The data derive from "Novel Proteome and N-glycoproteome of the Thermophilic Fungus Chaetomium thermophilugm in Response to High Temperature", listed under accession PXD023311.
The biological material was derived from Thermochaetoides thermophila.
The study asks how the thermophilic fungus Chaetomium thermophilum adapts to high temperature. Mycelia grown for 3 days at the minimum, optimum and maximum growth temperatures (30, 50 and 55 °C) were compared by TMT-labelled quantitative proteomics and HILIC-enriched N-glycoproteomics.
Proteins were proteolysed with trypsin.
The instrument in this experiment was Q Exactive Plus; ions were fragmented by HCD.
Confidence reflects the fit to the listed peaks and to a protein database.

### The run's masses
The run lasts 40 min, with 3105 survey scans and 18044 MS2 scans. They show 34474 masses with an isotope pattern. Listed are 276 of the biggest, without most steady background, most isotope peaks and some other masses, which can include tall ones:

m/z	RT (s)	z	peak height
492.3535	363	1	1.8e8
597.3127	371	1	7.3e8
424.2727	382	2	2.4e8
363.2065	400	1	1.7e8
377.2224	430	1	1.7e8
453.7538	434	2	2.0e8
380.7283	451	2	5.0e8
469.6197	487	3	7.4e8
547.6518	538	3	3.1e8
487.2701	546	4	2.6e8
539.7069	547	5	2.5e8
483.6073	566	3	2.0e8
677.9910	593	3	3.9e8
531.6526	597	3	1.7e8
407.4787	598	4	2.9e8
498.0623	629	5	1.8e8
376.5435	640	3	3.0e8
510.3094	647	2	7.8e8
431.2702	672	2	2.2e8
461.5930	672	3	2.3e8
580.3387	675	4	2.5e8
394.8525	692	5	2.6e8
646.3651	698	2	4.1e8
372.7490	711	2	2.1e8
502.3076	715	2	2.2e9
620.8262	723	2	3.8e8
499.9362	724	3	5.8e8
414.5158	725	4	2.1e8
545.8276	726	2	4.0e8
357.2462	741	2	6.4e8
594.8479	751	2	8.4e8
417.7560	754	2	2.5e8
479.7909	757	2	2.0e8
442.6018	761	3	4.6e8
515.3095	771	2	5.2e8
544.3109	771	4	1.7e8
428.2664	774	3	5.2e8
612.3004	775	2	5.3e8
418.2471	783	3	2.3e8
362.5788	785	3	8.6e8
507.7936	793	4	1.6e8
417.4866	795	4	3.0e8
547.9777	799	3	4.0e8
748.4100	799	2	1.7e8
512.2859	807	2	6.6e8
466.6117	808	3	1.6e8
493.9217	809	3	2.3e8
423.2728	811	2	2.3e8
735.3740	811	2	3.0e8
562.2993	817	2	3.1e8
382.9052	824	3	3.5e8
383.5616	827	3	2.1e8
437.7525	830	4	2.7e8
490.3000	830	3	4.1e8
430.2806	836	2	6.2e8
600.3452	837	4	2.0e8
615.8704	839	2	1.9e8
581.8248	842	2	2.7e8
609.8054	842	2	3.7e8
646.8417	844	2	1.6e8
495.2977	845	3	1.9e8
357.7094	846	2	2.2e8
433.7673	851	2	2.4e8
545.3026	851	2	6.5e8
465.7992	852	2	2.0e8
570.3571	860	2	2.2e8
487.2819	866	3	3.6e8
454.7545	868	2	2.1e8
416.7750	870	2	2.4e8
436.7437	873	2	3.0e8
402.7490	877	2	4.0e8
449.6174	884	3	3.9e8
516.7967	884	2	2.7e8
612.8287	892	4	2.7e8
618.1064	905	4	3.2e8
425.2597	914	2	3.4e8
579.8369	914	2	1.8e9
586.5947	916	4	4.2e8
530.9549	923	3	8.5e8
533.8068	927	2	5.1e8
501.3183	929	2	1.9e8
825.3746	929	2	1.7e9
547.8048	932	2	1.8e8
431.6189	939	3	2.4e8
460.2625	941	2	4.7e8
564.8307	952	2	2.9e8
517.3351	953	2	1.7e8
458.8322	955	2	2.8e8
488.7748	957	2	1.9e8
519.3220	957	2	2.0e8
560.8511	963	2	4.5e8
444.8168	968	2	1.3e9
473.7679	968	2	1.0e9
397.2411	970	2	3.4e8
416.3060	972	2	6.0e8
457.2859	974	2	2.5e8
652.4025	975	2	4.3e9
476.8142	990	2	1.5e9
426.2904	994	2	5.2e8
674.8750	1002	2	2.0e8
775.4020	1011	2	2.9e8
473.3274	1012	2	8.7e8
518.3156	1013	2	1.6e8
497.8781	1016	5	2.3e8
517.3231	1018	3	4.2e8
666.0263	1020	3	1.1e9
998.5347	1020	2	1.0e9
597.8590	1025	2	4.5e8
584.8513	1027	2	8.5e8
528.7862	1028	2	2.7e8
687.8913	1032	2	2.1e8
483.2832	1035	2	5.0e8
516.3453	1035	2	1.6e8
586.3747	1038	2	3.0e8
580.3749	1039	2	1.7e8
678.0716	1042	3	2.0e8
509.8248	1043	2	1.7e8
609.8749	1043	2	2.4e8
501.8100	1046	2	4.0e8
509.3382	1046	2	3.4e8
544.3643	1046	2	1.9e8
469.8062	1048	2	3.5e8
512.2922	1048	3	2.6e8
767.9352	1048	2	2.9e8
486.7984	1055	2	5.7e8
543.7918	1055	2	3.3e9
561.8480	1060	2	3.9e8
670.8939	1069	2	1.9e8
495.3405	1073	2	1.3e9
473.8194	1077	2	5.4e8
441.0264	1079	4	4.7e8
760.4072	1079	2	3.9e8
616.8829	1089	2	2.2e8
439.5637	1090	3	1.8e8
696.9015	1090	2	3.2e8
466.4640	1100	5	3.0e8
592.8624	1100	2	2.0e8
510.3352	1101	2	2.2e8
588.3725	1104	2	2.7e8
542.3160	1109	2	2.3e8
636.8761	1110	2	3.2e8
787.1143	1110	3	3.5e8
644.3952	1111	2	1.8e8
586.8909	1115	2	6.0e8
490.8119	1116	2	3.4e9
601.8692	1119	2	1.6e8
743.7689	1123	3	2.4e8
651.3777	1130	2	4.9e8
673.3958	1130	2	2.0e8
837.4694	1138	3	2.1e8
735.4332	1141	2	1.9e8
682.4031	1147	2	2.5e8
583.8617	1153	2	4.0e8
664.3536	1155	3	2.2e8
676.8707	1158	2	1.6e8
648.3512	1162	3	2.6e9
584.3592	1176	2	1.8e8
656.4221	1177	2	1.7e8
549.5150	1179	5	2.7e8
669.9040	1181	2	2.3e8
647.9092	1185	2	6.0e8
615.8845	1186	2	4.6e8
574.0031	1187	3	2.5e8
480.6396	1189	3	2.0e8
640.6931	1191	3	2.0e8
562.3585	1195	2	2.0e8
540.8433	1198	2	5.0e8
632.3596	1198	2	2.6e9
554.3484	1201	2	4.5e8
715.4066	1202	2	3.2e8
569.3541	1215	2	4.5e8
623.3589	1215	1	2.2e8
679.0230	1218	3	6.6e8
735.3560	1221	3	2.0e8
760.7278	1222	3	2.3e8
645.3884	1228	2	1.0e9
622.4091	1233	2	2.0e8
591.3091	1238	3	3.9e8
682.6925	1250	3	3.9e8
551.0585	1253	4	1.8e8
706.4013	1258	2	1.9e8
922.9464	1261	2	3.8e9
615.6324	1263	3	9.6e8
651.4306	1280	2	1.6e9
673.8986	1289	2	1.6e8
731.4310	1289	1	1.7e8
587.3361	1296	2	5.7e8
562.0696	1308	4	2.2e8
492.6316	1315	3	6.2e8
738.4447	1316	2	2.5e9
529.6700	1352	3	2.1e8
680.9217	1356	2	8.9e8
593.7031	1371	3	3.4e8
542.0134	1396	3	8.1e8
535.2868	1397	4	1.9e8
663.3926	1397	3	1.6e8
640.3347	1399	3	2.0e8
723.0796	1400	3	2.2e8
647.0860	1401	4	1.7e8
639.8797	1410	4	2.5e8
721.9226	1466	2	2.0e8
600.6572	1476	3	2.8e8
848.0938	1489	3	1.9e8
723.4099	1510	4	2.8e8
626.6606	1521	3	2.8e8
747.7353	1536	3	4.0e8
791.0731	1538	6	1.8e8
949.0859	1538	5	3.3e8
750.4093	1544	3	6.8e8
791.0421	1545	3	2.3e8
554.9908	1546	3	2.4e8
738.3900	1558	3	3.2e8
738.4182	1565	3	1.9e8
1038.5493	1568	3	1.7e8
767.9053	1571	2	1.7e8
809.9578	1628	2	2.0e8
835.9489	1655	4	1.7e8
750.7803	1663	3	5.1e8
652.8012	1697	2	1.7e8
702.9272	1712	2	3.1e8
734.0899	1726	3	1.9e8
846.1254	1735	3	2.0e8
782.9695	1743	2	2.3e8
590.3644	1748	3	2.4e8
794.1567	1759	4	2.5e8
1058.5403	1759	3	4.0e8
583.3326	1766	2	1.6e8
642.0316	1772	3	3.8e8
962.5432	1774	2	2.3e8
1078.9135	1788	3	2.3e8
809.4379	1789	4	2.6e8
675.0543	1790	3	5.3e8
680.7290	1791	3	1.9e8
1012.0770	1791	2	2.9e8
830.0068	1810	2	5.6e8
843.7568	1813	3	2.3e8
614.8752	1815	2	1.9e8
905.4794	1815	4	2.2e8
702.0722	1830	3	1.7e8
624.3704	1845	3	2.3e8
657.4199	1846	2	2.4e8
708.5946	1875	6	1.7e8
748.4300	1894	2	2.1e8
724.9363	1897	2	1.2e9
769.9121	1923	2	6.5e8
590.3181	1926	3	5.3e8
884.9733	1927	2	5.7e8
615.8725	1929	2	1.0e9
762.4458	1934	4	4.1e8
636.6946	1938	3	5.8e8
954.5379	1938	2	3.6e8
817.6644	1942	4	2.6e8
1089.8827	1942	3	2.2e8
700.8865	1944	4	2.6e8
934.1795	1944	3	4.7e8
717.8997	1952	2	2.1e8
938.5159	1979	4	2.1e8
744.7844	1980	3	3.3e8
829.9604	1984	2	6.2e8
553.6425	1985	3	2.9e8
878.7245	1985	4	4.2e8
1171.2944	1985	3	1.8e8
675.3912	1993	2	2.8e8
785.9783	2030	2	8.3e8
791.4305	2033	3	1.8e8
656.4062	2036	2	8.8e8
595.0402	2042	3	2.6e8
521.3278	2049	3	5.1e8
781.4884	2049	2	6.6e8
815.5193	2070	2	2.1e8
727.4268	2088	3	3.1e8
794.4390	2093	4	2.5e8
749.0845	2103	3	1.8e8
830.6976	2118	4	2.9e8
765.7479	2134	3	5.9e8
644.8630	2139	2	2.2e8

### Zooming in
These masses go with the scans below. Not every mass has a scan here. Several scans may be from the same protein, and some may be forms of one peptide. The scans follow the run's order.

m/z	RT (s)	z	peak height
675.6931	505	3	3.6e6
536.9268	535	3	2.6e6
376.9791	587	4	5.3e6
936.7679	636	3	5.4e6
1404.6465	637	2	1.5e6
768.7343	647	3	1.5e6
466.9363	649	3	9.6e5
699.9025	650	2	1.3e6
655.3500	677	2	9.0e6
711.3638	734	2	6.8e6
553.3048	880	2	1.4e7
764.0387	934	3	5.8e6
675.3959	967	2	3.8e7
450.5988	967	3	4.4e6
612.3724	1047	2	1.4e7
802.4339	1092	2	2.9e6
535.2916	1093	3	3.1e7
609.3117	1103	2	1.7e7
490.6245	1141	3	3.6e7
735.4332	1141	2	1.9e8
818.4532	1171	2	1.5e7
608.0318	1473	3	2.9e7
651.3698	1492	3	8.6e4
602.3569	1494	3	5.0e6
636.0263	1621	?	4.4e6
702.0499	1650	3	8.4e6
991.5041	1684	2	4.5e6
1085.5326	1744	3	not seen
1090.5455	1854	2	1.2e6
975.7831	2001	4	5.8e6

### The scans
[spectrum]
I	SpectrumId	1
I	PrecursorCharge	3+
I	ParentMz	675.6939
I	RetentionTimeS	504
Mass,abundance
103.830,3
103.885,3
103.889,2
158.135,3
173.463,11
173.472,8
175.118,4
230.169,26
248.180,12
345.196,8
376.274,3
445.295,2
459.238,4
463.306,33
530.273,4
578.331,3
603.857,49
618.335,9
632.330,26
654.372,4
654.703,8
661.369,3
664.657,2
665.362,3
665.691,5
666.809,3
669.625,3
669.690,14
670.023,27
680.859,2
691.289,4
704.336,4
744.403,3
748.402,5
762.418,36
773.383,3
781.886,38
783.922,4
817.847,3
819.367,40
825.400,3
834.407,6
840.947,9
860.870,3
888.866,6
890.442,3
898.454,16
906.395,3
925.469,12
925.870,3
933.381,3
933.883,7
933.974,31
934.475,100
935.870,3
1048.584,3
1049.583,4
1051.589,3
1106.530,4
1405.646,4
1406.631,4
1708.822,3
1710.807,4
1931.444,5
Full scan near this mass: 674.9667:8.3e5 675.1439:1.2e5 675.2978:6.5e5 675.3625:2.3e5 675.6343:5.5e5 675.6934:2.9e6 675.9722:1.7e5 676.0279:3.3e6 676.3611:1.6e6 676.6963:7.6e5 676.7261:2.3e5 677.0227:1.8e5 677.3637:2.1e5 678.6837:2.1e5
Fragment matches: {"y7++": 603.857, "b6+": 819.367, "b11++": 781.886, "y5+": 762.418, "y2+": 463.306, "parent-NH3+++": 670.023, "tag ion": 230.169, "b8++": 632.330, "parent-H2O+++": 669.690, "y12++": 840.947, "b1+": 345.196, "y10++": 748.402, "b5+": 704.336, "y11++": 783.922, "b3+": 530.273, "b2+": 459.238, "b7+": 906.395, "y1+": 376.274, "b12++": 825.400, "y3+": 578.331, "y8++": 661.369, "y4+": 665.362, "y5-H2O+": 744.403, "y2-H2O+": 445.295, "b9++": 680.859}
Candidate: [+229.1629]-DNASSDSK[+229.1629]PSDSK[+229.1629]
Confidence: near certain

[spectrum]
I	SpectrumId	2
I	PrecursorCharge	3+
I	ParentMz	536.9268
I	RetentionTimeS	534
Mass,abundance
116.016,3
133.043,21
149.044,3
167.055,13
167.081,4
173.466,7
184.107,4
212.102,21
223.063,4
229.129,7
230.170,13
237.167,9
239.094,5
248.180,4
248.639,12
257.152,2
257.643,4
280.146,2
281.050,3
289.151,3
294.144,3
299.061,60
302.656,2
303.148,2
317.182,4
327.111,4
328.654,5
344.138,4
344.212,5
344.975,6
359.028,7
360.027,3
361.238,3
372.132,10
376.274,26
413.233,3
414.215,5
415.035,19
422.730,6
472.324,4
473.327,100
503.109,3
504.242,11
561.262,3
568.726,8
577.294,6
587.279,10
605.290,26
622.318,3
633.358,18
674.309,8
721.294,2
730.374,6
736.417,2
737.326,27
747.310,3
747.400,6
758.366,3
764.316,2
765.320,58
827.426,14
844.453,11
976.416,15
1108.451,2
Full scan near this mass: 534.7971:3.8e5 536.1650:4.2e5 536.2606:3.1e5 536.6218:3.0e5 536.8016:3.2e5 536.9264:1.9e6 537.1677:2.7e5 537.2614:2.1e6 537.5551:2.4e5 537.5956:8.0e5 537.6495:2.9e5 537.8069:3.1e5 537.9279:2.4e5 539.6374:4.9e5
Fragment matches: none
Candidate: no reliable match

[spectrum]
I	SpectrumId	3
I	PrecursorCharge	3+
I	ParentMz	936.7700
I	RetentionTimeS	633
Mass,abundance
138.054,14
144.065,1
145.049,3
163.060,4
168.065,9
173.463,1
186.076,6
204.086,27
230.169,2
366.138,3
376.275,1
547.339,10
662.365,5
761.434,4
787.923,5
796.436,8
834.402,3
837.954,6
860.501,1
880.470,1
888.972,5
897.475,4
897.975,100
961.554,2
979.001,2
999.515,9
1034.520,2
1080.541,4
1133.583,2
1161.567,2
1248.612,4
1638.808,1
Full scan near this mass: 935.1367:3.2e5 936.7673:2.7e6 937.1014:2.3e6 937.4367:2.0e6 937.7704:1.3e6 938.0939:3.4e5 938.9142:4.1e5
Fragment matches: {"Y1++": 897.975, "ox HexNAc": 204.086, "ox HexNAc fragment": 138.054, "y3+": 547.339, "ox HexNAc-2H2O": 168.065, "Y2++": 999.515, "Y0++": 796.436, "ox HexNAc-H2O": 186.076, "y4+": 662.365, "y5+": 761.434, "Y3++": 1080.541, "ox HexHexNAc": 366.138, "y7+": 961.554, "tag ion": 230.169, "Y4++": 1161.567, "y1+": 376.275, "ox HexNAc fragment": 144.065, "y6+": 860.501}
Candidate: [+229.1629]-ATN[+1216.4229]DTVVDGNK[+229.1629]
Confidence: very likely

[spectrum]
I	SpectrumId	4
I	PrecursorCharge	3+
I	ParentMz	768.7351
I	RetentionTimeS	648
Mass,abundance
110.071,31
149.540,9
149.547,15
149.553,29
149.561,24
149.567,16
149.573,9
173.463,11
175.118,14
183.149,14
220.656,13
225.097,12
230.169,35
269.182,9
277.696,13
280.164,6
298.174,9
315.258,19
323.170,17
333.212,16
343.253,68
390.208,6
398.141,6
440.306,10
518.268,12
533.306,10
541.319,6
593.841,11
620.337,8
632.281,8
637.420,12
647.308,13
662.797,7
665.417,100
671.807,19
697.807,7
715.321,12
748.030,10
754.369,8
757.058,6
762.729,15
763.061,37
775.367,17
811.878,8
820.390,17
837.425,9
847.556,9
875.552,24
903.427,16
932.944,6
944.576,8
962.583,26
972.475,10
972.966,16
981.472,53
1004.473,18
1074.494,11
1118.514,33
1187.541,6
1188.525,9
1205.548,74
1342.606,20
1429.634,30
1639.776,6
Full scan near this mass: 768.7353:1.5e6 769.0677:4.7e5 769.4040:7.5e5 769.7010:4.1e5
Fragment matches: {"b4+": 665.417, "y10+": 1205.548, "b1+": 343.253, "y17++": 981.472, "parent-NH3+++": 763.061, "tag ion": 230.169, "y9+": 1118.514, "imm. H": 110.071, "y12+": 1429.634, "b7+": 962.583, "b6+": 875.552, "y11+": 1342.606, "a1+": 315.258, "y11++": 671.807, "y8+": 1004.473, "int PPQ": 323.170, "y14++": 820.390, "y6+": 775.367, "y7+": 903.427, "y17-NH3++": 972.966, "parent-H2O+++": 762.729, "y1+": 175.118, "y5+": 647.308, "y4+": 518.268, "a4+": 637.420, "y12++": 715.321, "int SH": 225.097, "b9++": 593.841, "int PPQPI": 533.306, "b2+": 440.306, "y17-H2O++": 972.475, "y10-NH3+": 1188.525, "a6+": 847.556, "int PIS": 298.174, "b7-H2O+": 944.576, "int PPQPIS": 620.337, "y14-NH3++": 811.878, "y11-H2O++": 662.797, "y16++": 932.944, "y3+": 390.208, "b8-H2O++": 541.319, "y10-H2O+": 1187.541, "y14+": 1639.776, "int PIS-H2O": 280.164}
Candidate: [+229.1629]-LPPQPISHSNTQQEQSQR
Confidence: near certain

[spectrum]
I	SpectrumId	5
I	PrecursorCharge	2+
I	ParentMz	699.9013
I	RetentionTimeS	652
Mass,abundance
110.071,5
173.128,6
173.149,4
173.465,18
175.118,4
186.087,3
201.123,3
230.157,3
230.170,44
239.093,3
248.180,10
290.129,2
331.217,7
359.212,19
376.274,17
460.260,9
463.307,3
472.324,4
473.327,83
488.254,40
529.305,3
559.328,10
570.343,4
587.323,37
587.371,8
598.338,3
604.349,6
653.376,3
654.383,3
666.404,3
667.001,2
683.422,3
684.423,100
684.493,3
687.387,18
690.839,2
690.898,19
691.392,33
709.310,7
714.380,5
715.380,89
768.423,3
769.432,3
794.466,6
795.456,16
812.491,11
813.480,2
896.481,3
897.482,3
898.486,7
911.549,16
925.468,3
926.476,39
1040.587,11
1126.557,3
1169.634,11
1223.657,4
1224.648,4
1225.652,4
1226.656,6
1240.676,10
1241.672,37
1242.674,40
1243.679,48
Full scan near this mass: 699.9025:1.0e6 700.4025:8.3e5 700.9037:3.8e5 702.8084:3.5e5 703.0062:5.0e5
Fragment matches: {"y4+": 684.423, "b4+": 715.380, "y2+": 473.327, "tag ion": 230.170, "b2+": 488.254, "b6+": 926.476, "b3+": 587.323, "parent-NH3++": 691.392, "b1+": 359.212, "parent-H2O++": 690.898, "a4+": 687.387, "y1+": 376.274, "y5-NH3+": 795.456, "y6+": 911.549, "y7+": 1040.587, "a3+": 559.328, "a2+": 460.260, "y3+": 587.371, "a6+": 898.486, "a1+": 331.217, "y3-NH3+": 570.343}
Candidate: [+229.1629]-EEVQPNPK[+229.1629]
Confidence: near certain

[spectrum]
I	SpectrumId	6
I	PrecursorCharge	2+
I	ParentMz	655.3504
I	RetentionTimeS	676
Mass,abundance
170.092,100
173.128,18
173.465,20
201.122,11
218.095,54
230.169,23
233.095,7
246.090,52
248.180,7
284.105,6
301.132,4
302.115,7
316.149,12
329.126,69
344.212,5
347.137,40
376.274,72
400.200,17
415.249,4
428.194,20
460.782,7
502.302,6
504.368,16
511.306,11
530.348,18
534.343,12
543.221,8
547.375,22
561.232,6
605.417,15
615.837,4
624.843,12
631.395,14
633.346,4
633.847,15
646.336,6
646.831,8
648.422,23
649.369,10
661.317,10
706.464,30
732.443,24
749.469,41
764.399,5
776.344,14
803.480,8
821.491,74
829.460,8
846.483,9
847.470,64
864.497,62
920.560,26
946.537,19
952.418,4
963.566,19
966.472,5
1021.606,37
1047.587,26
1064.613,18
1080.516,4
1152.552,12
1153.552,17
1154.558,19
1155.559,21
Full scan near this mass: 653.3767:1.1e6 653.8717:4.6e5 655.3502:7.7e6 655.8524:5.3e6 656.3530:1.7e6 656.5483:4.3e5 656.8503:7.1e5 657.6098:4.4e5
Fragment matches: none
Candidate: unknown

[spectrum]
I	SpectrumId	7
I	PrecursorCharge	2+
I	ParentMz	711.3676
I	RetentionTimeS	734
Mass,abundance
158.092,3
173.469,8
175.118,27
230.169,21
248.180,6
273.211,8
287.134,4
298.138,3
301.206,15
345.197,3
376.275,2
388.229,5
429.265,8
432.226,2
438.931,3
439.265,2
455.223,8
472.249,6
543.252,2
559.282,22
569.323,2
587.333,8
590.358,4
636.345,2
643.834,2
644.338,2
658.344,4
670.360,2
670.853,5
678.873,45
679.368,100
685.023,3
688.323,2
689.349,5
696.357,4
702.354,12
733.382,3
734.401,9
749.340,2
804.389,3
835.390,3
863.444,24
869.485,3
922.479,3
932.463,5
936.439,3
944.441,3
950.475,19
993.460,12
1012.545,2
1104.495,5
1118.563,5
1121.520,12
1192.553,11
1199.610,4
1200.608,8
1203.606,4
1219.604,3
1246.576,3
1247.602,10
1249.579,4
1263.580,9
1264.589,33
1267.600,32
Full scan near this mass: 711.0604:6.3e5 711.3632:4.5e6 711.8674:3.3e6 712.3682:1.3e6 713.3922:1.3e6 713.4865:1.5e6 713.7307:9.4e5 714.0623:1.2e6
Fragment matches: {"y1+": 175.118, "b6+": 863.444, "y5+": 559.282, "tag ion": 230.169, "b7+": 950.475, "b1+": 301.206, "parent-H2O++": 702.354, "y10+": 1121.520, "y9+": 993.460, "b10+": 1247.602, "b5+": 734.401, "b4+": 587.333, "y4-NH3+": 455.223, "b2+": 429.265, "a1+": 273.211, "y4+": 472.249, "b9+": 1118.563, "y10-NH3+": 1104.495, "b7-H2O+": 932.463, "y2-NH3+": 287.134, "int PAE": 298.138, "a7+": 922.479, "y7+": 835.390, "y8+": 936.439, "a10+": 1219.604, "y1-NH3+": 158.092, "y6+": 688.323, "b4-H2O+": 569.323}
Candidate: [+229.1629]-AQGTFESPAER
Confidence: very likely

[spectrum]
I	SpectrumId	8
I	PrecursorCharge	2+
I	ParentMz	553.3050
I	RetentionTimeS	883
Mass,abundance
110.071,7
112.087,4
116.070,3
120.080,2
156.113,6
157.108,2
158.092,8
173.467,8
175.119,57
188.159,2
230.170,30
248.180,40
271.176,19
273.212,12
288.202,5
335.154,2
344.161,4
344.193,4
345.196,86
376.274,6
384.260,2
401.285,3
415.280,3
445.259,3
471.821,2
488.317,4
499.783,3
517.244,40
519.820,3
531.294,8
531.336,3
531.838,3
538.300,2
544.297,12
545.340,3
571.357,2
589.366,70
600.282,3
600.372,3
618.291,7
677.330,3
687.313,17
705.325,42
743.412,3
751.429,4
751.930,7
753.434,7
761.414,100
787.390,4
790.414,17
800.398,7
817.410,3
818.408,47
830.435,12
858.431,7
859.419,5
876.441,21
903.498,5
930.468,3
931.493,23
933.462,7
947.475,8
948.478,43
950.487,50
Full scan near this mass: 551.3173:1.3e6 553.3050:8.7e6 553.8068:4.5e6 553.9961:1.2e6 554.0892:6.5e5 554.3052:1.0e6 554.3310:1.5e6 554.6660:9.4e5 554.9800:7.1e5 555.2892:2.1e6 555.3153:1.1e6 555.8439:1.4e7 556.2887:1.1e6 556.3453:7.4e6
Fragment matches: {"y7+": 761.414, "b1+": 345.196, "y5+": 589.366, "y1+": 175.119, "b6+": 818.408, "b5+": 705.325, "b3+": 517.244, "tag ion": 230.170, "b7+": 931.493, "y2-NH3+": 271.176, "b5-H2O+": 687.313, "a6+": 790.414, "parent-H2O++": 544.297, "y1-NH3+": 158.092, "b6-H2O+": 800.398, "b4+": 618.291, "a7+": 903.498, "y2+": 288.202, "imm. R-NH3": 112.087, "y4+": 488.317, "a5+": 677.330, "y3+": 401.285, "b4-H2O+": 600.282, "y5-H2O+": 571.357, "y3-NH3+": 384.260, "y1-H2O+": 157.108}
Candidate: [+229.1629]-N[+0.9840]GDTSILR
Confidence: near certain

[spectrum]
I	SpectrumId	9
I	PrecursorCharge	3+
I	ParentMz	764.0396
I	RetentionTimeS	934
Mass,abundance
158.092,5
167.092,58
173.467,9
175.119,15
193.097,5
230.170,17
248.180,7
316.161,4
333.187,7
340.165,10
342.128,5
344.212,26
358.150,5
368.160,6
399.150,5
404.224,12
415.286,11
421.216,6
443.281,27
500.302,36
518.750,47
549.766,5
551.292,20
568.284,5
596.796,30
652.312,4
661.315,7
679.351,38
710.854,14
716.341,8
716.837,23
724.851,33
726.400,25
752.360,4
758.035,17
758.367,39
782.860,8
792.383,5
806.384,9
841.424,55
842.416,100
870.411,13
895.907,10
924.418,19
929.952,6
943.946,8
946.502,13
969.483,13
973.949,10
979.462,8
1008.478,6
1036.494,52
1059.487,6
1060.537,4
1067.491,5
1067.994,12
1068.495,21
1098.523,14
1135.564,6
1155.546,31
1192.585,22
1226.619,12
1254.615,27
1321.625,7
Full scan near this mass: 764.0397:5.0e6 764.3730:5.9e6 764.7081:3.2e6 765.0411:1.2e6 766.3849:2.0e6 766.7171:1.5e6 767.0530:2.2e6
Fragment matches: {"y7+": 842.416, "b6+": 841.424, "y8+": 1036.494, "y8++": 518.750, "parent-NH3+++": 758.367, "y6+": 679.351, "b3+": 500.302, "b11++": 724.851, "b9+": 1155.546, "y10++": 596.796, "b10+": 1254.615, "b2+": 443.281, "b1+": 344.212, "b5+": 726.400, "y12-NH3++": 716.837, "y10+": 1192.585, "y5+": 551.292, "y16++": 924.418, "parent-H2O+++": 758.035, "tag ion": 230.170, "y1+": 175.119, "b8+": 1098.523, "b13++": 870.411, "b7+": 969.483, "y4+": 404.224, "a10+": 1226.619, "a2+": 415.286, "y15++": 895.907, "y17++": 973.949, "b12++": 806.384, "b14++": 943.946, "b11-NH3++": 716.341, "b15++": 979.462, "y13++": 782.860, "y3+": 333.187, "y11+": 1321.625, "y11++": 661.315, "y9+": 1135.564, "y9++": 568.284, "y1-NH3+": 158.092, "int PED": 342.128, "int H[+57.0215]Y": 358.150, "int GPED": 399.150, "y11-H2O++": 652.312, "y3-NH3+": 316.161}
Candidate: [+229.1629]-NVGPEDQEGVH[+57.0215]YQFAGTR
Confidence: very likely

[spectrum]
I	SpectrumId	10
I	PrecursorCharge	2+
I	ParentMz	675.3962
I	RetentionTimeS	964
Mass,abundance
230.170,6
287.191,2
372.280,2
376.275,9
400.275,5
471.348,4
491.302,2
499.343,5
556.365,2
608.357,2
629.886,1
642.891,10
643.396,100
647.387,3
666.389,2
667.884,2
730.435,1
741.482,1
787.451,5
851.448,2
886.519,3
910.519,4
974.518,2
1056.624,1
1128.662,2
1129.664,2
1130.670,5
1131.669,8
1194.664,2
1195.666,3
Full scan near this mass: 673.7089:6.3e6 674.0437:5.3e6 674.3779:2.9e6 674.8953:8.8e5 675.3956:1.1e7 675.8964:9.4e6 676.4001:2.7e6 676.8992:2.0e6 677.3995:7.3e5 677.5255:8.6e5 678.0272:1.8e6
Fragment matches: {"parent-CH4SO++": 643.396, "y1+": 376.275, "tag ion": 230.170, "y6-CH4SO+": 787.451, "b2+": 400.275, "b3+": 499.343, "b8-CH4SO+": 910.519, "a3+": 471.348, "y7-CH4SO+": 886.519, "y4+": 647.387, "a2+": 372.280, "b4+": 556.365, "b1+": 287.191, "y2+": 491.302, "y6+": 851.448, "b8+": 974.518, "parent-H2O++": 666.389}
Candidate: [+229.1629]-GLVGM[+15.9949]GVDK[+229.1629]
Confidence: near certain

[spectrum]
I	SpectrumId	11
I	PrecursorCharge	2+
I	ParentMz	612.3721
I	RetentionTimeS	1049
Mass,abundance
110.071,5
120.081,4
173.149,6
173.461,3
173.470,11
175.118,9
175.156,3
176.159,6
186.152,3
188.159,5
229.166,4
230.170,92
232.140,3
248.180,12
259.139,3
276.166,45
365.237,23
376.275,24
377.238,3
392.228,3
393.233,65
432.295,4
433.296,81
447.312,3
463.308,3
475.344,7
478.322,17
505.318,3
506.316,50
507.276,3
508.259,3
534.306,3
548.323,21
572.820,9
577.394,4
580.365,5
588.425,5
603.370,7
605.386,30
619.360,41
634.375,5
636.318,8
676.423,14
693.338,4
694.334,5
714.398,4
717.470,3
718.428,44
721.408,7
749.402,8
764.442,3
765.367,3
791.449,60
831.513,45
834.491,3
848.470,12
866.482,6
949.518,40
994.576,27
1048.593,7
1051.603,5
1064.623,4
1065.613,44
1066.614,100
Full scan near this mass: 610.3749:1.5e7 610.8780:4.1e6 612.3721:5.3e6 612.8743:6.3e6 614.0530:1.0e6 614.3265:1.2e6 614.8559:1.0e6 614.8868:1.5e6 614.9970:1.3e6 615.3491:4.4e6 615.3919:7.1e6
Fragment matches: {"tag ion": 230.170, "y2+": 433.296, "b1+": 393.233, "b5+": 791.449, "b2+": 506.316, "y6+": 831.513, "y5+": 718.428, "y4+": 619.360, "b3+": 605.386, "y1+": 376.275, "a1+": 365.237, "y3+": 548.323, "a2+": 478.322, "b4+": 676.423, "b6+": 848.470, "parent-H2O++": 603.370, "a3+": 577.394}
Candidate: [+229.1629]-YIVADGK[+229.1629]
Confidence: near certain
Probable second peptide in the scan: [+229.1629]-YIQSLDTR (2+, m/z 612.84): y1+ 175.118, y2+ 276.166, b3+ 634.375, b4+ 721.408, b5+ 834.491, b6+ 949.518

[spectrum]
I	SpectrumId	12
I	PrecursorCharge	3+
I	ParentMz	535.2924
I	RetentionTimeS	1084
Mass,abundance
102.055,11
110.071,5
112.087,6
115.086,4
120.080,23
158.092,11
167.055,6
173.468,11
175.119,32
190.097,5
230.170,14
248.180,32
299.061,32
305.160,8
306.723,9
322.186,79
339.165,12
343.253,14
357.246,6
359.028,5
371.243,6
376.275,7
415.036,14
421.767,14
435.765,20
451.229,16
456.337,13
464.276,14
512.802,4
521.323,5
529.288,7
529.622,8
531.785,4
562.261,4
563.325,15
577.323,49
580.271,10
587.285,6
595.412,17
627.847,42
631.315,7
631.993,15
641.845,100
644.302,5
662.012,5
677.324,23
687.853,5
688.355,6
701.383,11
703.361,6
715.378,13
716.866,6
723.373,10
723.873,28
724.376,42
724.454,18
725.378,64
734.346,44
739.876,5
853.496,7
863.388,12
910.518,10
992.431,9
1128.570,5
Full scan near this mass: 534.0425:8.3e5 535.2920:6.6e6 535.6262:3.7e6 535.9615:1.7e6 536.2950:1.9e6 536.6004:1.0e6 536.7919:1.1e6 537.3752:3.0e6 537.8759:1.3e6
Fragment matches: {"b9++": 641.845, "y2+": 322.186, "b8++": 577.323, "y6+": 734.346, "y1+": 175.119, "y5+": 677.324, "imm. F": 120.080, "b5++": 435.765, "b4-NH3+": 724.454, "b3-NH3+": 595.412, "y3+": 451.229, "tag ion": 230.170, "b6++": 464.276, "b1+": 343.253, "b10++": 715.378, "b2+": 456.337, "y5++": 339.165, "y7+": 863.388, "y1-NH3+": 158.092, "imm. E": 102.055, "b6-NH3+": 910.518, "y4+": 580.271, "b3++": 306.723, "y8+": 992.431, "y2-NH3+": 305.160, "parent-H2O+++ isotope": 529.622, "y10++": 631.315, "b5-NH3+": 853.496, "parent-H2O+++": 529.288, "imm. R-NH3": 112.087, "b4++": 371.243, "b7++": 512.802, "y4-H2O+": 562.261}
Candidate: [+229.1629]-LLREEGPEEFR
Confidence: near certain

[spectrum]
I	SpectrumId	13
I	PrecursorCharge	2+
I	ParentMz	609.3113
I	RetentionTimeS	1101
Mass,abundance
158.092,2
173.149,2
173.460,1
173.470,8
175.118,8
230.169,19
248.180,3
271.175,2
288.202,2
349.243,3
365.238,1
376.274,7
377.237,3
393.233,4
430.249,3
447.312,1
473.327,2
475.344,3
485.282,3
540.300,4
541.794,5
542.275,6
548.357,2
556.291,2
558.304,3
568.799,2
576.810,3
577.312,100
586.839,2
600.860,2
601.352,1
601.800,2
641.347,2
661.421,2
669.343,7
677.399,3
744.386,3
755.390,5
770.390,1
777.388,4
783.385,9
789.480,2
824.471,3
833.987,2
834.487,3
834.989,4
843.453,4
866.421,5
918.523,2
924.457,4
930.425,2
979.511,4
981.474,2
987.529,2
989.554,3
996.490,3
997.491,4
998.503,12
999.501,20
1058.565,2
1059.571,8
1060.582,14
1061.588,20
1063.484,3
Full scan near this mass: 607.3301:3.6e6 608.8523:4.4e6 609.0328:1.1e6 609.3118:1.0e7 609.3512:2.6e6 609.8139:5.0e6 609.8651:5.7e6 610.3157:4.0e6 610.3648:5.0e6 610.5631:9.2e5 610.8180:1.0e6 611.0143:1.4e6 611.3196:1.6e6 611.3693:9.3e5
Fragment matches: {"parent-CH4SO++": 577.312, "tag ion": 230.169, "b4+": 783.385, "y1+": 175.118, "b3+": 669.343, "b5-CH4SO+": 866.421, "a4+": 755.390, "b2+": 540.300, "b6-CH4SO+": 979.511, "y6-CH4SO+": 777.388, "a1+": 349.243, "y4-CH4SO+": 485.282, "b1+": 377.237, "b5+": 930.425, "y1-NH3+": 158.092, "y2+": 288.202, "a3+": 641.347, "y2-NH3+": 271.175}
Candidate: [+229.1629]-FYENM[+15.9949]LR
Confidence: very likely

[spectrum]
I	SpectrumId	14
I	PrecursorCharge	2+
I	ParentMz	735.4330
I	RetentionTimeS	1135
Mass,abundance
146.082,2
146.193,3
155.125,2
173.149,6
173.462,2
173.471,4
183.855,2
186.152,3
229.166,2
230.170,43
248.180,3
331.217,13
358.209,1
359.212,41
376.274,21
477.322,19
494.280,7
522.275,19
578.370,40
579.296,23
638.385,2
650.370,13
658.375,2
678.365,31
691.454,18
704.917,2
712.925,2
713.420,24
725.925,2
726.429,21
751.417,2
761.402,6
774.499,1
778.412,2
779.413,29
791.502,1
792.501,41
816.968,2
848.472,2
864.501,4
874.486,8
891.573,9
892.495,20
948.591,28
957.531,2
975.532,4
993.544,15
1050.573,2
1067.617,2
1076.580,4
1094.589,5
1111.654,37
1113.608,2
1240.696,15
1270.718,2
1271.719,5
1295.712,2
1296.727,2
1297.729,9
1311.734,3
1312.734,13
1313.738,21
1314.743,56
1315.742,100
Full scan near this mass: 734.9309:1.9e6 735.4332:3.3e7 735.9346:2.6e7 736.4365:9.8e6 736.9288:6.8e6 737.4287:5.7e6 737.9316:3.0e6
Fragment matches: {"tag ion": 230.170, "y5+": 792.501, "b1+": 359.212, "y3+": 578.370, "y8+": 1111.654, "b4+": 678.365, "b5+": 779.413, "y7+": 948.591, "b3+": 579.296, "parent-H2O++": 726.429, "y1+": 376.274, "b6+": 892.495, "b2+": 522.275, "y2+": 477.322, "y4+": 691.454, "b7+": 993.544, "a4+": 650.370, "a1+": 331.217, "y6+": 891.573, "b6-H2O+": 874.486, "a2+": 494.280, "b5-H2O+": 761.402, "b8+": 1094.589, "a6+": 864.501, "b7-H2O+": 975.532, "b8-H2O+": 1076.580, "a5+": 751.417}
Candidate: [+229.1629]-EYGVTITTK[+229.1629]
Confidence: near certain

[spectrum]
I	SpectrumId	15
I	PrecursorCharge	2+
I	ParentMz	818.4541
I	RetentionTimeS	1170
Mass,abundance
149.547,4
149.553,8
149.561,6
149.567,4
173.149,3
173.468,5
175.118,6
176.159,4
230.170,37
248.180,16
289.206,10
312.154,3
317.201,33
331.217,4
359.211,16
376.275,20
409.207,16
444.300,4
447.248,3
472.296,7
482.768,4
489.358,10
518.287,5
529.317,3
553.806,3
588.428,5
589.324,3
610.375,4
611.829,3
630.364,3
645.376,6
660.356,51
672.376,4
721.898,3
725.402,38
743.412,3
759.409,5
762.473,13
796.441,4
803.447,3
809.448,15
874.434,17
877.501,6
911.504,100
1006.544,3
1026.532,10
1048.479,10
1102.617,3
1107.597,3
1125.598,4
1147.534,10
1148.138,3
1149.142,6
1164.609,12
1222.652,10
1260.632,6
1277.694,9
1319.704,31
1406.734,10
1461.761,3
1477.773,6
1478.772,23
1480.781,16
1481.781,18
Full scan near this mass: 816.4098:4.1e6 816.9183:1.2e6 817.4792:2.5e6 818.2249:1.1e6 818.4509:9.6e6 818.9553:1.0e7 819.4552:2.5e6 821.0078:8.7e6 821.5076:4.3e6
Fragment matches: {"y11+": 911.504, "y15++": 660.356, "b5+": 725.402, "tag ion": 230.170, "b1+": 317.201, "b13+": 1319.704, "int PPVD": 409.207, "parent-H2O++": 809.448, "a1+": 289.206, "y14+": 1222.652, "y12+": 1026.532, "y1+": 175.118, "b4+": 610.375, "y8+": 672.376, "y13+": 1125.598, "int PVD": 312.154, "y14++": 611.829, "y13-H2O+": 1107.597, "y9+": 743.412}
Candidate: [+229.1629]-SPPVDPAAAAAAAAAR
Confidence: near certain

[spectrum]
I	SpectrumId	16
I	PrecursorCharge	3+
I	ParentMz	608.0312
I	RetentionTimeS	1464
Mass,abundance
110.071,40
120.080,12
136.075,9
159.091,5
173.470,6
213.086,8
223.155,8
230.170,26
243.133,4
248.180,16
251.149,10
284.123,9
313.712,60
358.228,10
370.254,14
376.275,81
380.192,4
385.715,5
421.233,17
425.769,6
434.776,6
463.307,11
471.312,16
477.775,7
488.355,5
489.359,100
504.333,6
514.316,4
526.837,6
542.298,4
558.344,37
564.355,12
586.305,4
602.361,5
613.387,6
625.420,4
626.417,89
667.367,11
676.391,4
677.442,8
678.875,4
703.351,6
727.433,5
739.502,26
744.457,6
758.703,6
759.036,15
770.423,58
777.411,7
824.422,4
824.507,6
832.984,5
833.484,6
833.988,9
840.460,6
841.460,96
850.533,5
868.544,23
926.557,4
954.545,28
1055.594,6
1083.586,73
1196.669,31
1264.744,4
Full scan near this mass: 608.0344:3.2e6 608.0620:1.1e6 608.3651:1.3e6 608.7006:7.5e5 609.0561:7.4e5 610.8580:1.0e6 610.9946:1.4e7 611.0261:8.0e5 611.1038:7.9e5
Fragment matches: {"y2+": 489.359, "b6+": 841.460, "y3+": 626.417, "y1+": 376.275, "b8+": 1083.586, "y3++": 313.712, "b5+": 770.423, "imm. H": 110.071, "b3+": 558.344, "b9+": 1196.669, "b7+": 954.545, "y4+": 739.502, "tag ion": 230.170, "y5+": 868.544, "b2+": 471.312, "y4++": 370.254, "b10++": 667.367, "int IH": 251.149, "b1+": 358.228, "int PDA": 284.123, "int PD": 213.086, "int IH-CO": 223.155, "y5-H2O++": 425.769, "y7++": 526.837, "a8+": 1055.594, "y5++": 434.776, "y5-H2O+": 850.533, "parent-NH3+++": 602.361, "y9+": 1264.744, "int IE": 243.133, "y10++": 676.391, "int EIH": 380.192}
Candidate: [+229.1629]-QISPDAIEIHLK[+229.1629]
Confidence: near certain

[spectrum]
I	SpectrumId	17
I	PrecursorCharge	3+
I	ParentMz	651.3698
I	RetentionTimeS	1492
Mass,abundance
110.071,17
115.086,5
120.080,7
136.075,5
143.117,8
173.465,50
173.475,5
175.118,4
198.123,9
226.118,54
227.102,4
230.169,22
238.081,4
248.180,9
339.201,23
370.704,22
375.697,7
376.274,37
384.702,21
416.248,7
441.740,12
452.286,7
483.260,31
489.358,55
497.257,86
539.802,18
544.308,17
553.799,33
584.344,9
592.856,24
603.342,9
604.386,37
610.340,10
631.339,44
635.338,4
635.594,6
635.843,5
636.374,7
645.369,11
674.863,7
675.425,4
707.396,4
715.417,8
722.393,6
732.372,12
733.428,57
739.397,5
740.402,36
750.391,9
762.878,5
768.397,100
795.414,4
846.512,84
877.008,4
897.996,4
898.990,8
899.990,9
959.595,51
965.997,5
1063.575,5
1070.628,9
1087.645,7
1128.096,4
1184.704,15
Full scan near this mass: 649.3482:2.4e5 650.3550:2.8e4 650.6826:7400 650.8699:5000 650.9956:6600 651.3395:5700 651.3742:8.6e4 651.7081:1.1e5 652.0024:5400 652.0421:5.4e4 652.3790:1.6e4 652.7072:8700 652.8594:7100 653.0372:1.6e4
Fragment matches: {"b4+": 768.397, "b6++": 497.257, "y5+": 846.512, "y4+": 733.428, "y2+": 489.358, "int PQ": 226.118, "y6+": 959.595, "b3+": 631.339, "y1+": 376.274, "y3+": 604.386, "a4+": 740.402, "b7++": 553.799, "y8++": 592.856, "int PQI": 339.201, "tag ion": 230.169, "b4++": 384.702, "imm. H": 110.071, "b2+": 544.308, "y8+": 1184.704, "b10++": 732.372, "parent-H2O+++": 645.369, "b8++": 610.340, "b4-H2O+": 750.391, "a3+": 603.342, "int PQ-CO": 198.123, "y8-NH3++": 584.344, "y7-NH3+": 1070.628, "y4-H2O+": 715.417, "b1+": 416.248, "int PQIL": 452.286, "b9++": 674.863, "y7+": 1087.645, "b4-H2O++": 375.697}
Candidate: [+229.1629]-WQSHPQILEDLK[+229.1629]
Confidence: near certain

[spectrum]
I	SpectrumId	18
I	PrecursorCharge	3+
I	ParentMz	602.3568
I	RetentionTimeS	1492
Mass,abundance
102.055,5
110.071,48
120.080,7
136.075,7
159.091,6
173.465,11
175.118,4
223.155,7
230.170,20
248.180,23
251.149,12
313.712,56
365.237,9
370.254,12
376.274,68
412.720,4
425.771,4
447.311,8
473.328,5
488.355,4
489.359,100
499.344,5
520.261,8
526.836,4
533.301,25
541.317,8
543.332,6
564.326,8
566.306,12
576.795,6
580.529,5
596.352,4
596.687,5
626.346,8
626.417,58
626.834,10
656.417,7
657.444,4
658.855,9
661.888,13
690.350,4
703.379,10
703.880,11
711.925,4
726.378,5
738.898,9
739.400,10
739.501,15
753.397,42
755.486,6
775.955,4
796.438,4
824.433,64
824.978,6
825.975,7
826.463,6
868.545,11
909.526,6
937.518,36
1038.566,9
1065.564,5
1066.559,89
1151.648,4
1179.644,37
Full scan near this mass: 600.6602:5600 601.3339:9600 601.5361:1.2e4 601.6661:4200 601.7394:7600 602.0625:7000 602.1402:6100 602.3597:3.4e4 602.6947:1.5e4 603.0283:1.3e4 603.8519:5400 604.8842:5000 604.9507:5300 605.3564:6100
Relative to scan 16, this peptide measures about 17.02 Da lighter. Recurring here: scan 16's y1+, y2+, y3+, y3++, y4+, y4++, y5+ and y7++. Shifted by that mass: that scan's b3+ to 541.317, b5+ to 753.397, b6+ to 824.433, b7+ to 937.518, b8+ to 1066.559.
Fragment matches: {"y2+": 489.359, "b8+": 1066.559, "y1+": 376.274, "b6+": 824.433, "y3+": 626.417, "y3++": 313.712, "imm. H": 110.071, "b5+": 753.397, "b9+": 1179.644, "b7+": 937.518, "tag ion": 230.170, "y4+": 739.501, "int IH": 251.149, "y4++": 370.254, "y5+": 868.545, "b10++": 658.855, "a8+": 1038.566, "b3+": 541.317, "int IH-CO": 223.155, "a7+": 909.526, "parent-H2O+++ isotope": 596.687, "imm. E": 102.055, "a9+": 1151.648, "parent-H2O+++": 596.352, "a6+": 796.438, "y5-H2O++": 425.771, "y7++": 526.836}
Candidate: [+229.1629]-Q[-17.0265]ISPDAIEIHLK[+229.1629]
Confidence: likely

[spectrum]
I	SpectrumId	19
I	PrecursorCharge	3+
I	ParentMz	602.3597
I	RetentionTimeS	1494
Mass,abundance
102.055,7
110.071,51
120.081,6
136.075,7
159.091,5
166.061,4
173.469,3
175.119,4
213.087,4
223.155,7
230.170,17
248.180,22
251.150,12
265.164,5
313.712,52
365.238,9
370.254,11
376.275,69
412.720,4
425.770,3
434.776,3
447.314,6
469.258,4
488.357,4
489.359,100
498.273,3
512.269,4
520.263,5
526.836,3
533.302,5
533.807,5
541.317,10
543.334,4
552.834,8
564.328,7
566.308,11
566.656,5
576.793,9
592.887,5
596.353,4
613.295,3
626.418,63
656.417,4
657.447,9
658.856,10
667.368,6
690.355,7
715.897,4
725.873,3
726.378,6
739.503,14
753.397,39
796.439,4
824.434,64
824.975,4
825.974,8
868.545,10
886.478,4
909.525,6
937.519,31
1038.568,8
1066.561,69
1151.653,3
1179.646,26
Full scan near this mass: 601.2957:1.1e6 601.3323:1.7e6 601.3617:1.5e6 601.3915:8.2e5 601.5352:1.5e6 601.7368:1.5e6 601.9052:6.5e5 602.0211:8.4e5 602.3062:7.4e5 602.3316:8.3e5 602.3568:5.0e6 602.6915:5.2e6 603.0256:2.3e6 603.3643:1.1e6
Fragment matches: {"y2+": 489.359, "b8+": 1066.561, "y1+": 376.275, "b6+": 824.434, "y3+": 626.418, "y3++": 313.712, "imm. H": 110.071, "b5+": 753.397, "b7+": 937.519, "b9+": 1179.646, "tag ion": 230.170, "y4+": 739.503, "int IH": 251.150, "y4++": 370.254, "b10++": 658.856, "y5+": 868.545, "b3+": 541.317, "a8+": 1038.568, "int IH-CO": 223.155, "imm. E": 102.055, "a7+": 909.525, "parent-H2O+++": 596.353, "int PD": 213.087, "a6+": 796.439, "y7++": 526.836, "a9+": 1151.653, "y5++": 434.776, "y5-H2O++": 425.770}
Candidate: [+229.1629]-Q[-17.0265]ISPDAIEIHLK[+229.1629]
Confidence: toss-up

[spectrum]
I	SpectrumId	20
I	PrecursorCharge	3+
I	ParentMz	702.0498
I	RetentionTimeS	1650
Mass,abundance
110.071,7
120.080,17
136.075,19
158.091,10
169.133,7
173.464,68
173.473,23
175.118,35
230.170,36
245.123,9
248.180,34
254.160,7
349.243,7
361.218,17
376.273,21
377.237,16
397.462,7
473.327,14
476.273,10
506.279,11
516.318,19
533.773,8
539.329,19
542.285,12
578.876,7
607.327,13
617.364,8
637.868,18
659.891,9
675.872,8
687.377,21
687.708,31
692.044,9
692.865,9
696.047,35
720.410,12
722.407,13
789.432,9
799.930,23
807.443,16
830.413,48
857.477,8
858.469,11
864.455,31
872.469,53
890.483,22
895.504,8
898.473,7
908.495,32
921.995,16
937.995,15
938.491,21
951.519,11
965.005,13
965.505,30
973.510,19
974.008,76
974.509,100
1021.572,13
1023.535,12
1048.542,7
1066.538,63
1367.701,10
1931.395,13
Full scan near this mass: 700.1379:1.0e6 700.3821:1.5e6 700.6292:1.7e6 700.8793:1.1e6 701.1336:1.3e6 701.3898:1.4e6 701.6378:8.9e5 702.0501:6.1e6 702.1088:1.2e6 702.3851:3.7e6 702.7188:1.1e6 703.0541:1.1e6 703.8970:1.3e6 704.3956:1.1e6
Fragment matches: {"y9-NH3+": 1066.538, "b13++": 872.469, "y7+": 830.413, "tag ion": 230.170, "parent-H2O+++": 696.047, "y1+": 175.118, "b6+": 908.495, "y15++": 864.455, "b15++": 965.505, "y14++": 799.930, "b6-H2O+": 890.483, "b9++": 637.868, "y3+": 361.218, "imm. F": 120.080, "b1+": 377.237, "b5+": 807.443, "b14++": 921.995, "b7+": 1021.572, "b3+": 607.327, "b4+": 720.410, "y9++": 542.285, "b2+": 506.279, "y1-NH3+": 158.091, "y12-NH3+": 1367.701, "y2-NH3+": 245.123, "y12++": 692.865, "b5-H2O+": 789.432, "y9-NH3++": 533.773, "a1+": 349.243, "int PR": 254.160}
Candidate: [+229.1629]-FETLSTIPRPWGEVSR
Confidence: near certain

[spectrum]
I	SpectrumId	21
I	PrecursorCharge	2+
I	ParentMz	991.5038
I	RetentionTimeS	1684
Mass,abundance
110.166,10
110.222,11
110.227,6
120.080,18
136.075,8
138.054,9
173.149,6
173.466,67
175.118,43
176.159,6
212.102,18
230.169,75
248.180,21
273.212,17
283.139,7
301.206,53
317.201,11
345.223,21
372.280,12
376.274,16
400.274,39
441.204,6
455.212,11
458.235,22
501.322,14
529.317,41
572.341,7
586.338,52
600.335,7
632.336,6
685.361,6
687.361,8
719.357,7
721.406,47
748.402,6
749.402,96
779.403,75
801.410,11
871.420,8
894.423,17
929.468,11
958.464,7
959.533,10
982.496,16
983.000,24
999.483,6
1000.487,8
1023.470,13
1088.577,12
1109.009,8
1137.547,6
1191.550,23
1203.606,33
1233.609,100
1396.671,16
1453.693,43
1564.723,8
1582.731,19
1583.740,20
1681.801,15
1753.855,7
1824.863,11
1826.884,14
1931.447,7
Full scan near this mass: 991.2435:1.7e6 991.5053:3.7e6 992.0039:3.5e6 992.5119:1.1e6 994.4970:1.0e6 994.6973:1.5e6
Fragment matches: {"y11+": 1233.609, "b5+": 749.402, "tag ion": 230.169, "y7+": 779.403, "b1+": 301.206, "b4+": 586.338, "a5+": 721.406, "y13+": 1453.693, "y1+": 175.118, "b3+": 529.317, "b2+": 400.274, "b9+": 1203.606, "parent-H2O++ isotope": 983.000, "y3+": 345.223, "y14+ isotope": 1583.740, "y14+": 1582.731, "imm. F": 120.080, "a1+": 273.212, "y8+": 894.423, "y12+": 1396.671, "parent-H2O++": 982.496, "y15+": 1681.801, "a3+": 501.322, "y9+": 1023.470, "a2+": 372.280, "b8+": 1088.577, "int PLED": 455.212, "b7+": 959.533, "y14-H2O+": 1564.723, "imm. Y": 136.075, "y6+": 632.336}
Candidate: [+229.1629]-AVEGYPLEDFSAEAVR
Confidence: near certain

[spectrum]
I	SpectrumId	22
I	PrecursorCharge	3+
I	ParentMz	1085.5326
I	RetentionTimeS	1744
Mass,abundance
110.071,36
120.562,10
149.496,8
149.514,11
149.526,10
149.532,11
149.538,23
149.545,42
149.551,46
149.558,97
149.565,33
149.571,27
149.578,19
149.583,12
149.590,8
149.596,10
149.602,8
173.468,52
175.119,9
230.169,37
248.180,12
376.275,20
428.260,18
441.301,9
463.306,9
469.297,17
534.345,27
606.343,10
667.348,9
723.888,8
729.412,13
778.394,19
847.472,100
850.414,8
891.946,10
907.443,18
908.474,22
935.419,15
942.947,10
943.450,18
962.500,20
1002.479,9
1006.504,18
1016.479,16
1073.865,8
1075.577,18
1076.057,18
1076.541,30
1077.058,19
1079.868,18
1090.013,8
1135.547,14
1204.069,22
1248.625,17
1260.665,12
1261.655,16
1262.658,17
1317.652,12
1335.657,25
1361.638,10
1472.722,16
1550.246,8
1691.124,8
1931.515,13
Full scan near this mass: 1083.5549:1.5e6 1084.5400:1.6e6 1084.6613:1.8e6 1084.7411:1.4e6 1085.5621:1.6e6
Fragment matches: {"y6+": 847.472, "tag ion": 230.169, "imm. H": 110.071, "y3+": 534.345, "b10+": 1335.657, "b19++": 1204.069, "y1+": 376.275, "y7+": 962.500, "b5+": 778.394, "b6+": 907.443, "y8+": 1075.577, "b15++ isotope": 943.450, "b7+": 1006.504, "b9+": 1248.625, "b11+": 1472.722, "b16++": 1016.479, "b8+": 1135.547, "b10-H2O+": 1317.652, "b15++": 942.947, "b3+": 606.343, "y2+": 463.306, "b17++": 1090.013}
Candidate: [+229.1629]-YNVGDEVELSHPQ[+0.9840]GEFFLDPTDASK[+229.1629] isolated at M+1
Confidence: very likely

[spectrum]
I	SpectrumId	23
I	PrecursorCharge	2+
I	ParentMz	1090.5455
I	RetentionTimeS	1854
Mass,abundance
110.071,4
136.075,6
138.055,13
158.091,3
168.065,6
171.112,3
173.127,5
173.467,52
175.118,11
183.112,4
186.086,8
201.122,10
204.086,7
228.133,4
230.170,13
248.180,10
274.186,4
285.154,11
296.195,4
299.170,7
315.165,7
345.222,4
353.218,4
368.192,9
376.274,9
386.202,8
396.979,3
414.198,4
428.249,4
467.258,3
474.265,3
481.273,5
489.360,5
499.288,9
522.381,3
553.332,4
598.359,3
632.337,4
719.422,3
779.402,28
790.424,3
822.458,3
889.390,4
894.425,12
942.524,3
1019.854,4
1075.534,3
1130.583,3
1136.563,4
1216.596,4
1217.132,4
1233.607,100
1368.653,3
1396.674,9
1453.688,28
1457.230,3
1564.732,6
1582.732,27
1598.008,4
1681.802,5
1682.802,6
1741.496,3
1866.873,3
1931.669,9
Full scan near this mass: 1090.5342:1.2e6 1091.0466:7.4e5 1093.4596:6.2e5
Compared with scan 21, this peptide measures about 198.08 Da heavier. Recurring here: scan 21's y6+, y7+, y8+, y11+, y12+, y13+, y14+ and y15+. Moved by the same mass: that scan's b1+ to 499.288 (b5+ here), b2+ to 598.359 (b6+ here).
Fragment matches: {"y11+": 1233.607, "y13+": 1453.688, "y7+": 779.402, "y14+": 1582.732, "y8+": 894.425, "int NAV": 285.154, "y1+": 175.118, "b2+": 201.122, "y12+": 1396.674, "b5+": 499.288, "int SINA": 386.202, "int NA": 186.086, "int INA": 299.170, "int SIN": 315.165, "y15+ isotope": 1682.802, "imm. Y": 136.075, "y14-H2O+": 1564.732, "b5-H2O+": 481.273, "y15+": 1681.802, "a2+": 173.127, "b4+": 428.249, "y10+": 1136.563, "y6+": 632.337, "int IN": 228.133, "y3+": 345.222, "int NAVE": 414.198, "b2-H2O+": 183.112, "b3-H2O+": 296.195, "y2+": 274.186, "y1-NH3+": 158.091, "y17+": 1866.873, "y4+": 474.265, "int AV": 171.112, "b6+": 598.359}
Candidate: LSINAVEGYPLEDFSAEAVR
Confidence: near certain

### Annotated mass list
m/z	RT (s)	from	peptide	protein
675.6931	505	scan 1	[+229.1629]-DNASSDSK[+229.1629]PSDSK[+229.1629]	K Homology domain-containing protein (G0S047)
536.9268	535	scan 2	no label	-
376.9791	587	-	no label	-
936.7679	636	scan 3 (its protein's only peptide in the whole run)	[+229.1629]-ATN[+1216.4229]DTVVDGNK[+229.1629]	Putative cell wall protein (G0SFX7) (rests on one peptide)
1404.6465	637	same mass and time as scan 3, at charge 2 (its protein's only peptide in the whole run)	[+229.1629]-ATN[+1216.4229]DTVVDGNK[+229.1629]	Putative cell wall protein (G0SFX7) (rests on one peptide)
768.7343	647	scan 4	[+229.1629]-LPPQPISHSNTQQEQSQR	Sec20 C-terminal domain-containing protein (G0SBP1)
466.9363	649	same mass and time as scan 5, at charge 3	[+229.1629]-EEVQPNPK[+229.1629]	Sec20 C-terminal domain-containing protein (G0SBP1)
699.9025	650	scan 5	[+229.1629]-EEVQPNPK[+229.1629]	Sec20 C-terminal domain-containing protein (G0SBP1)
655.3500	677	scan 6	no label	-
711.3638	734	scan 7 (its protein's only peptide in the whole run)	[+229.1629]-AQGTFESPAER	Poly(A) polymerase (G0S6X0) (rests on one peptide)
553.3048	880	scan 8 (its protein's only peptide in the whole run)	[+229.1629]-N[+0.9840]GDTSILR	Uncharacterized protein (G0SF23) (rests on one peptide)
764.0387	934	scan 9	[+229.1629]-NVGPEDQEGVH[+57.0215]YQFAGTR	nitric oxide dioxygenase (G0S336)
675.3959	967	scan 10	[+229.1629]-GLVGM[+15.9949]GVDK[+229.1629]	nitric oxide dioxygenase (G0S336)
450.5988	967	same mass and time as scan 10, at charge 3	[+229.1629]-GLVGM[+15.9949]GVDK[+229.1629]	nitric oxide dioxygenase (G0S336)
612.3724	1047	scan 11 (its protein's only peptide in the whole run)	[+229.1629]-YIVADGK[+229.1629]	NAD-dependent epimerase/dehydratase domain-containing protein (G0SBA6) (rests on one peptide)
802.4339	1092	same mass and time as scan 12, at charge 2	[+229.1629]-LLREEGPEEFR	Probable aspartate--tRNA ligase, cytoplasmic (G0S1S7)
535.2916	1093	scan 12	[+229.1629]-LLREEGPEEFR	Probable aspartate--tRNA ligase, cytoplasmic (G0S1S7)
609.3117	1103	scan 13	[+229.1629]-FYENM[+15.9949]LR	nitric oxide dioxygenase (G0S336)
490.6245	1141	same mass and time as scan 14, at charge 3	[+229.1629]-EYGVTITTK[+229.1629]	nitric oxide dioxygenase (G0S336)
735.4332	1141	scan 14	[+229.1629]-EYGVTITTK[+229.1629]	nitric oxide dioxygenase (G0S336)
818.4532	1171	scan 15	[+229.1629]-SPPVDPAAAAAAAAAR	K Homology domain-containing protein (G0S047)
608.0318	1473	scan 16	[+229.1629]-QISPDAIEIHLK[+229.1629]	Probable aspartate--tRNA ligase, cytoplasmic (G0S1S7)
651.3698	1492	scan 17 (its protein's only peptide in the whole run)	[+229.1629]-WQSHPQILEDLK[+229.1629]	Dehydrogenase-like protein (G0S7S4) (rests on one peptide)
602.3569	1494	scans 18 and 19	[+229.1629]-Q[-17.0265]ISPDAIEIHLK[+229.1629] (uncertain)	Probable aspartate--tRNA ligase, cytoplasmic (G0S1S7), if the peptide is right
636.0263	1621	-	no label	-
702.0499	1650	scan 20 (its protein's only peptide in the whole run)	[+229.1629]-FETLSTIPRPWGEVSR	Decapping nuclease (G0SE00) (rests on one peptide)
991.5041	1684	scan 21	[+229.1629]-AVEGYPLEDFSAEAVR	ATP synthase subunit delta, mitochondrial (G0S5B0)
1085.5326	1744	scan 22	[+229.1629]-YNVGDEVELSHPQ[+0.9840]GEFFLDPTDASK[+229.1629] isolated at M+1	nitric oxide dioxygenase (G0S336)
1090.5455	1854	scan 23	LSINAVEGYPLEDFSAEAVR	ATP synthase subunit delta, mitochondrial (G0S5B0)
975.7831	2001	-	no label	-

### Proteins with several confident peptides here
- Scans 1 and 15: 2 peptides of K Homology domain-containing protein (CTHT_0008720, G0S047, Chaetomium thermophilum). These scans cover residues 56-84 of its 852 residues.
- Scans 4 and 5: 2 peptides of Sec20 C-terminal domain-containing protein (CTHT_0054270, G0SBP1, Chaetomium thermophilum). These scans cover residues 169-186 and 456-463 of its 488 residues.
- Scans 9, 10, 13, 14 and 22: 5 peptides of nitric oxide dioxygenase (CTHT_0019520, G0S336, Chaetomium thermophilum). These scans cover residues 22-37, 249-273, 344-361 and 397-405 of its 421 residues.
- Scans 12 and 16: 2 peptides of Probable aspartate--tRNA ligase, cytoplasmic (CTHT_0014660, G0S1S7, Chaetomium thermophilum). These scans cover residues 102-113 and 444-454 of its 598 residues. Scans 18 and 19 may belong here too.
- Scans 21 and 23: 2 peptides of ATP synthase subunit delta, mitochondrial (CTHT_0024170, G0S5B0, Chaetomium thermophilum). These scans cover residues 109-128 of its 165 residues.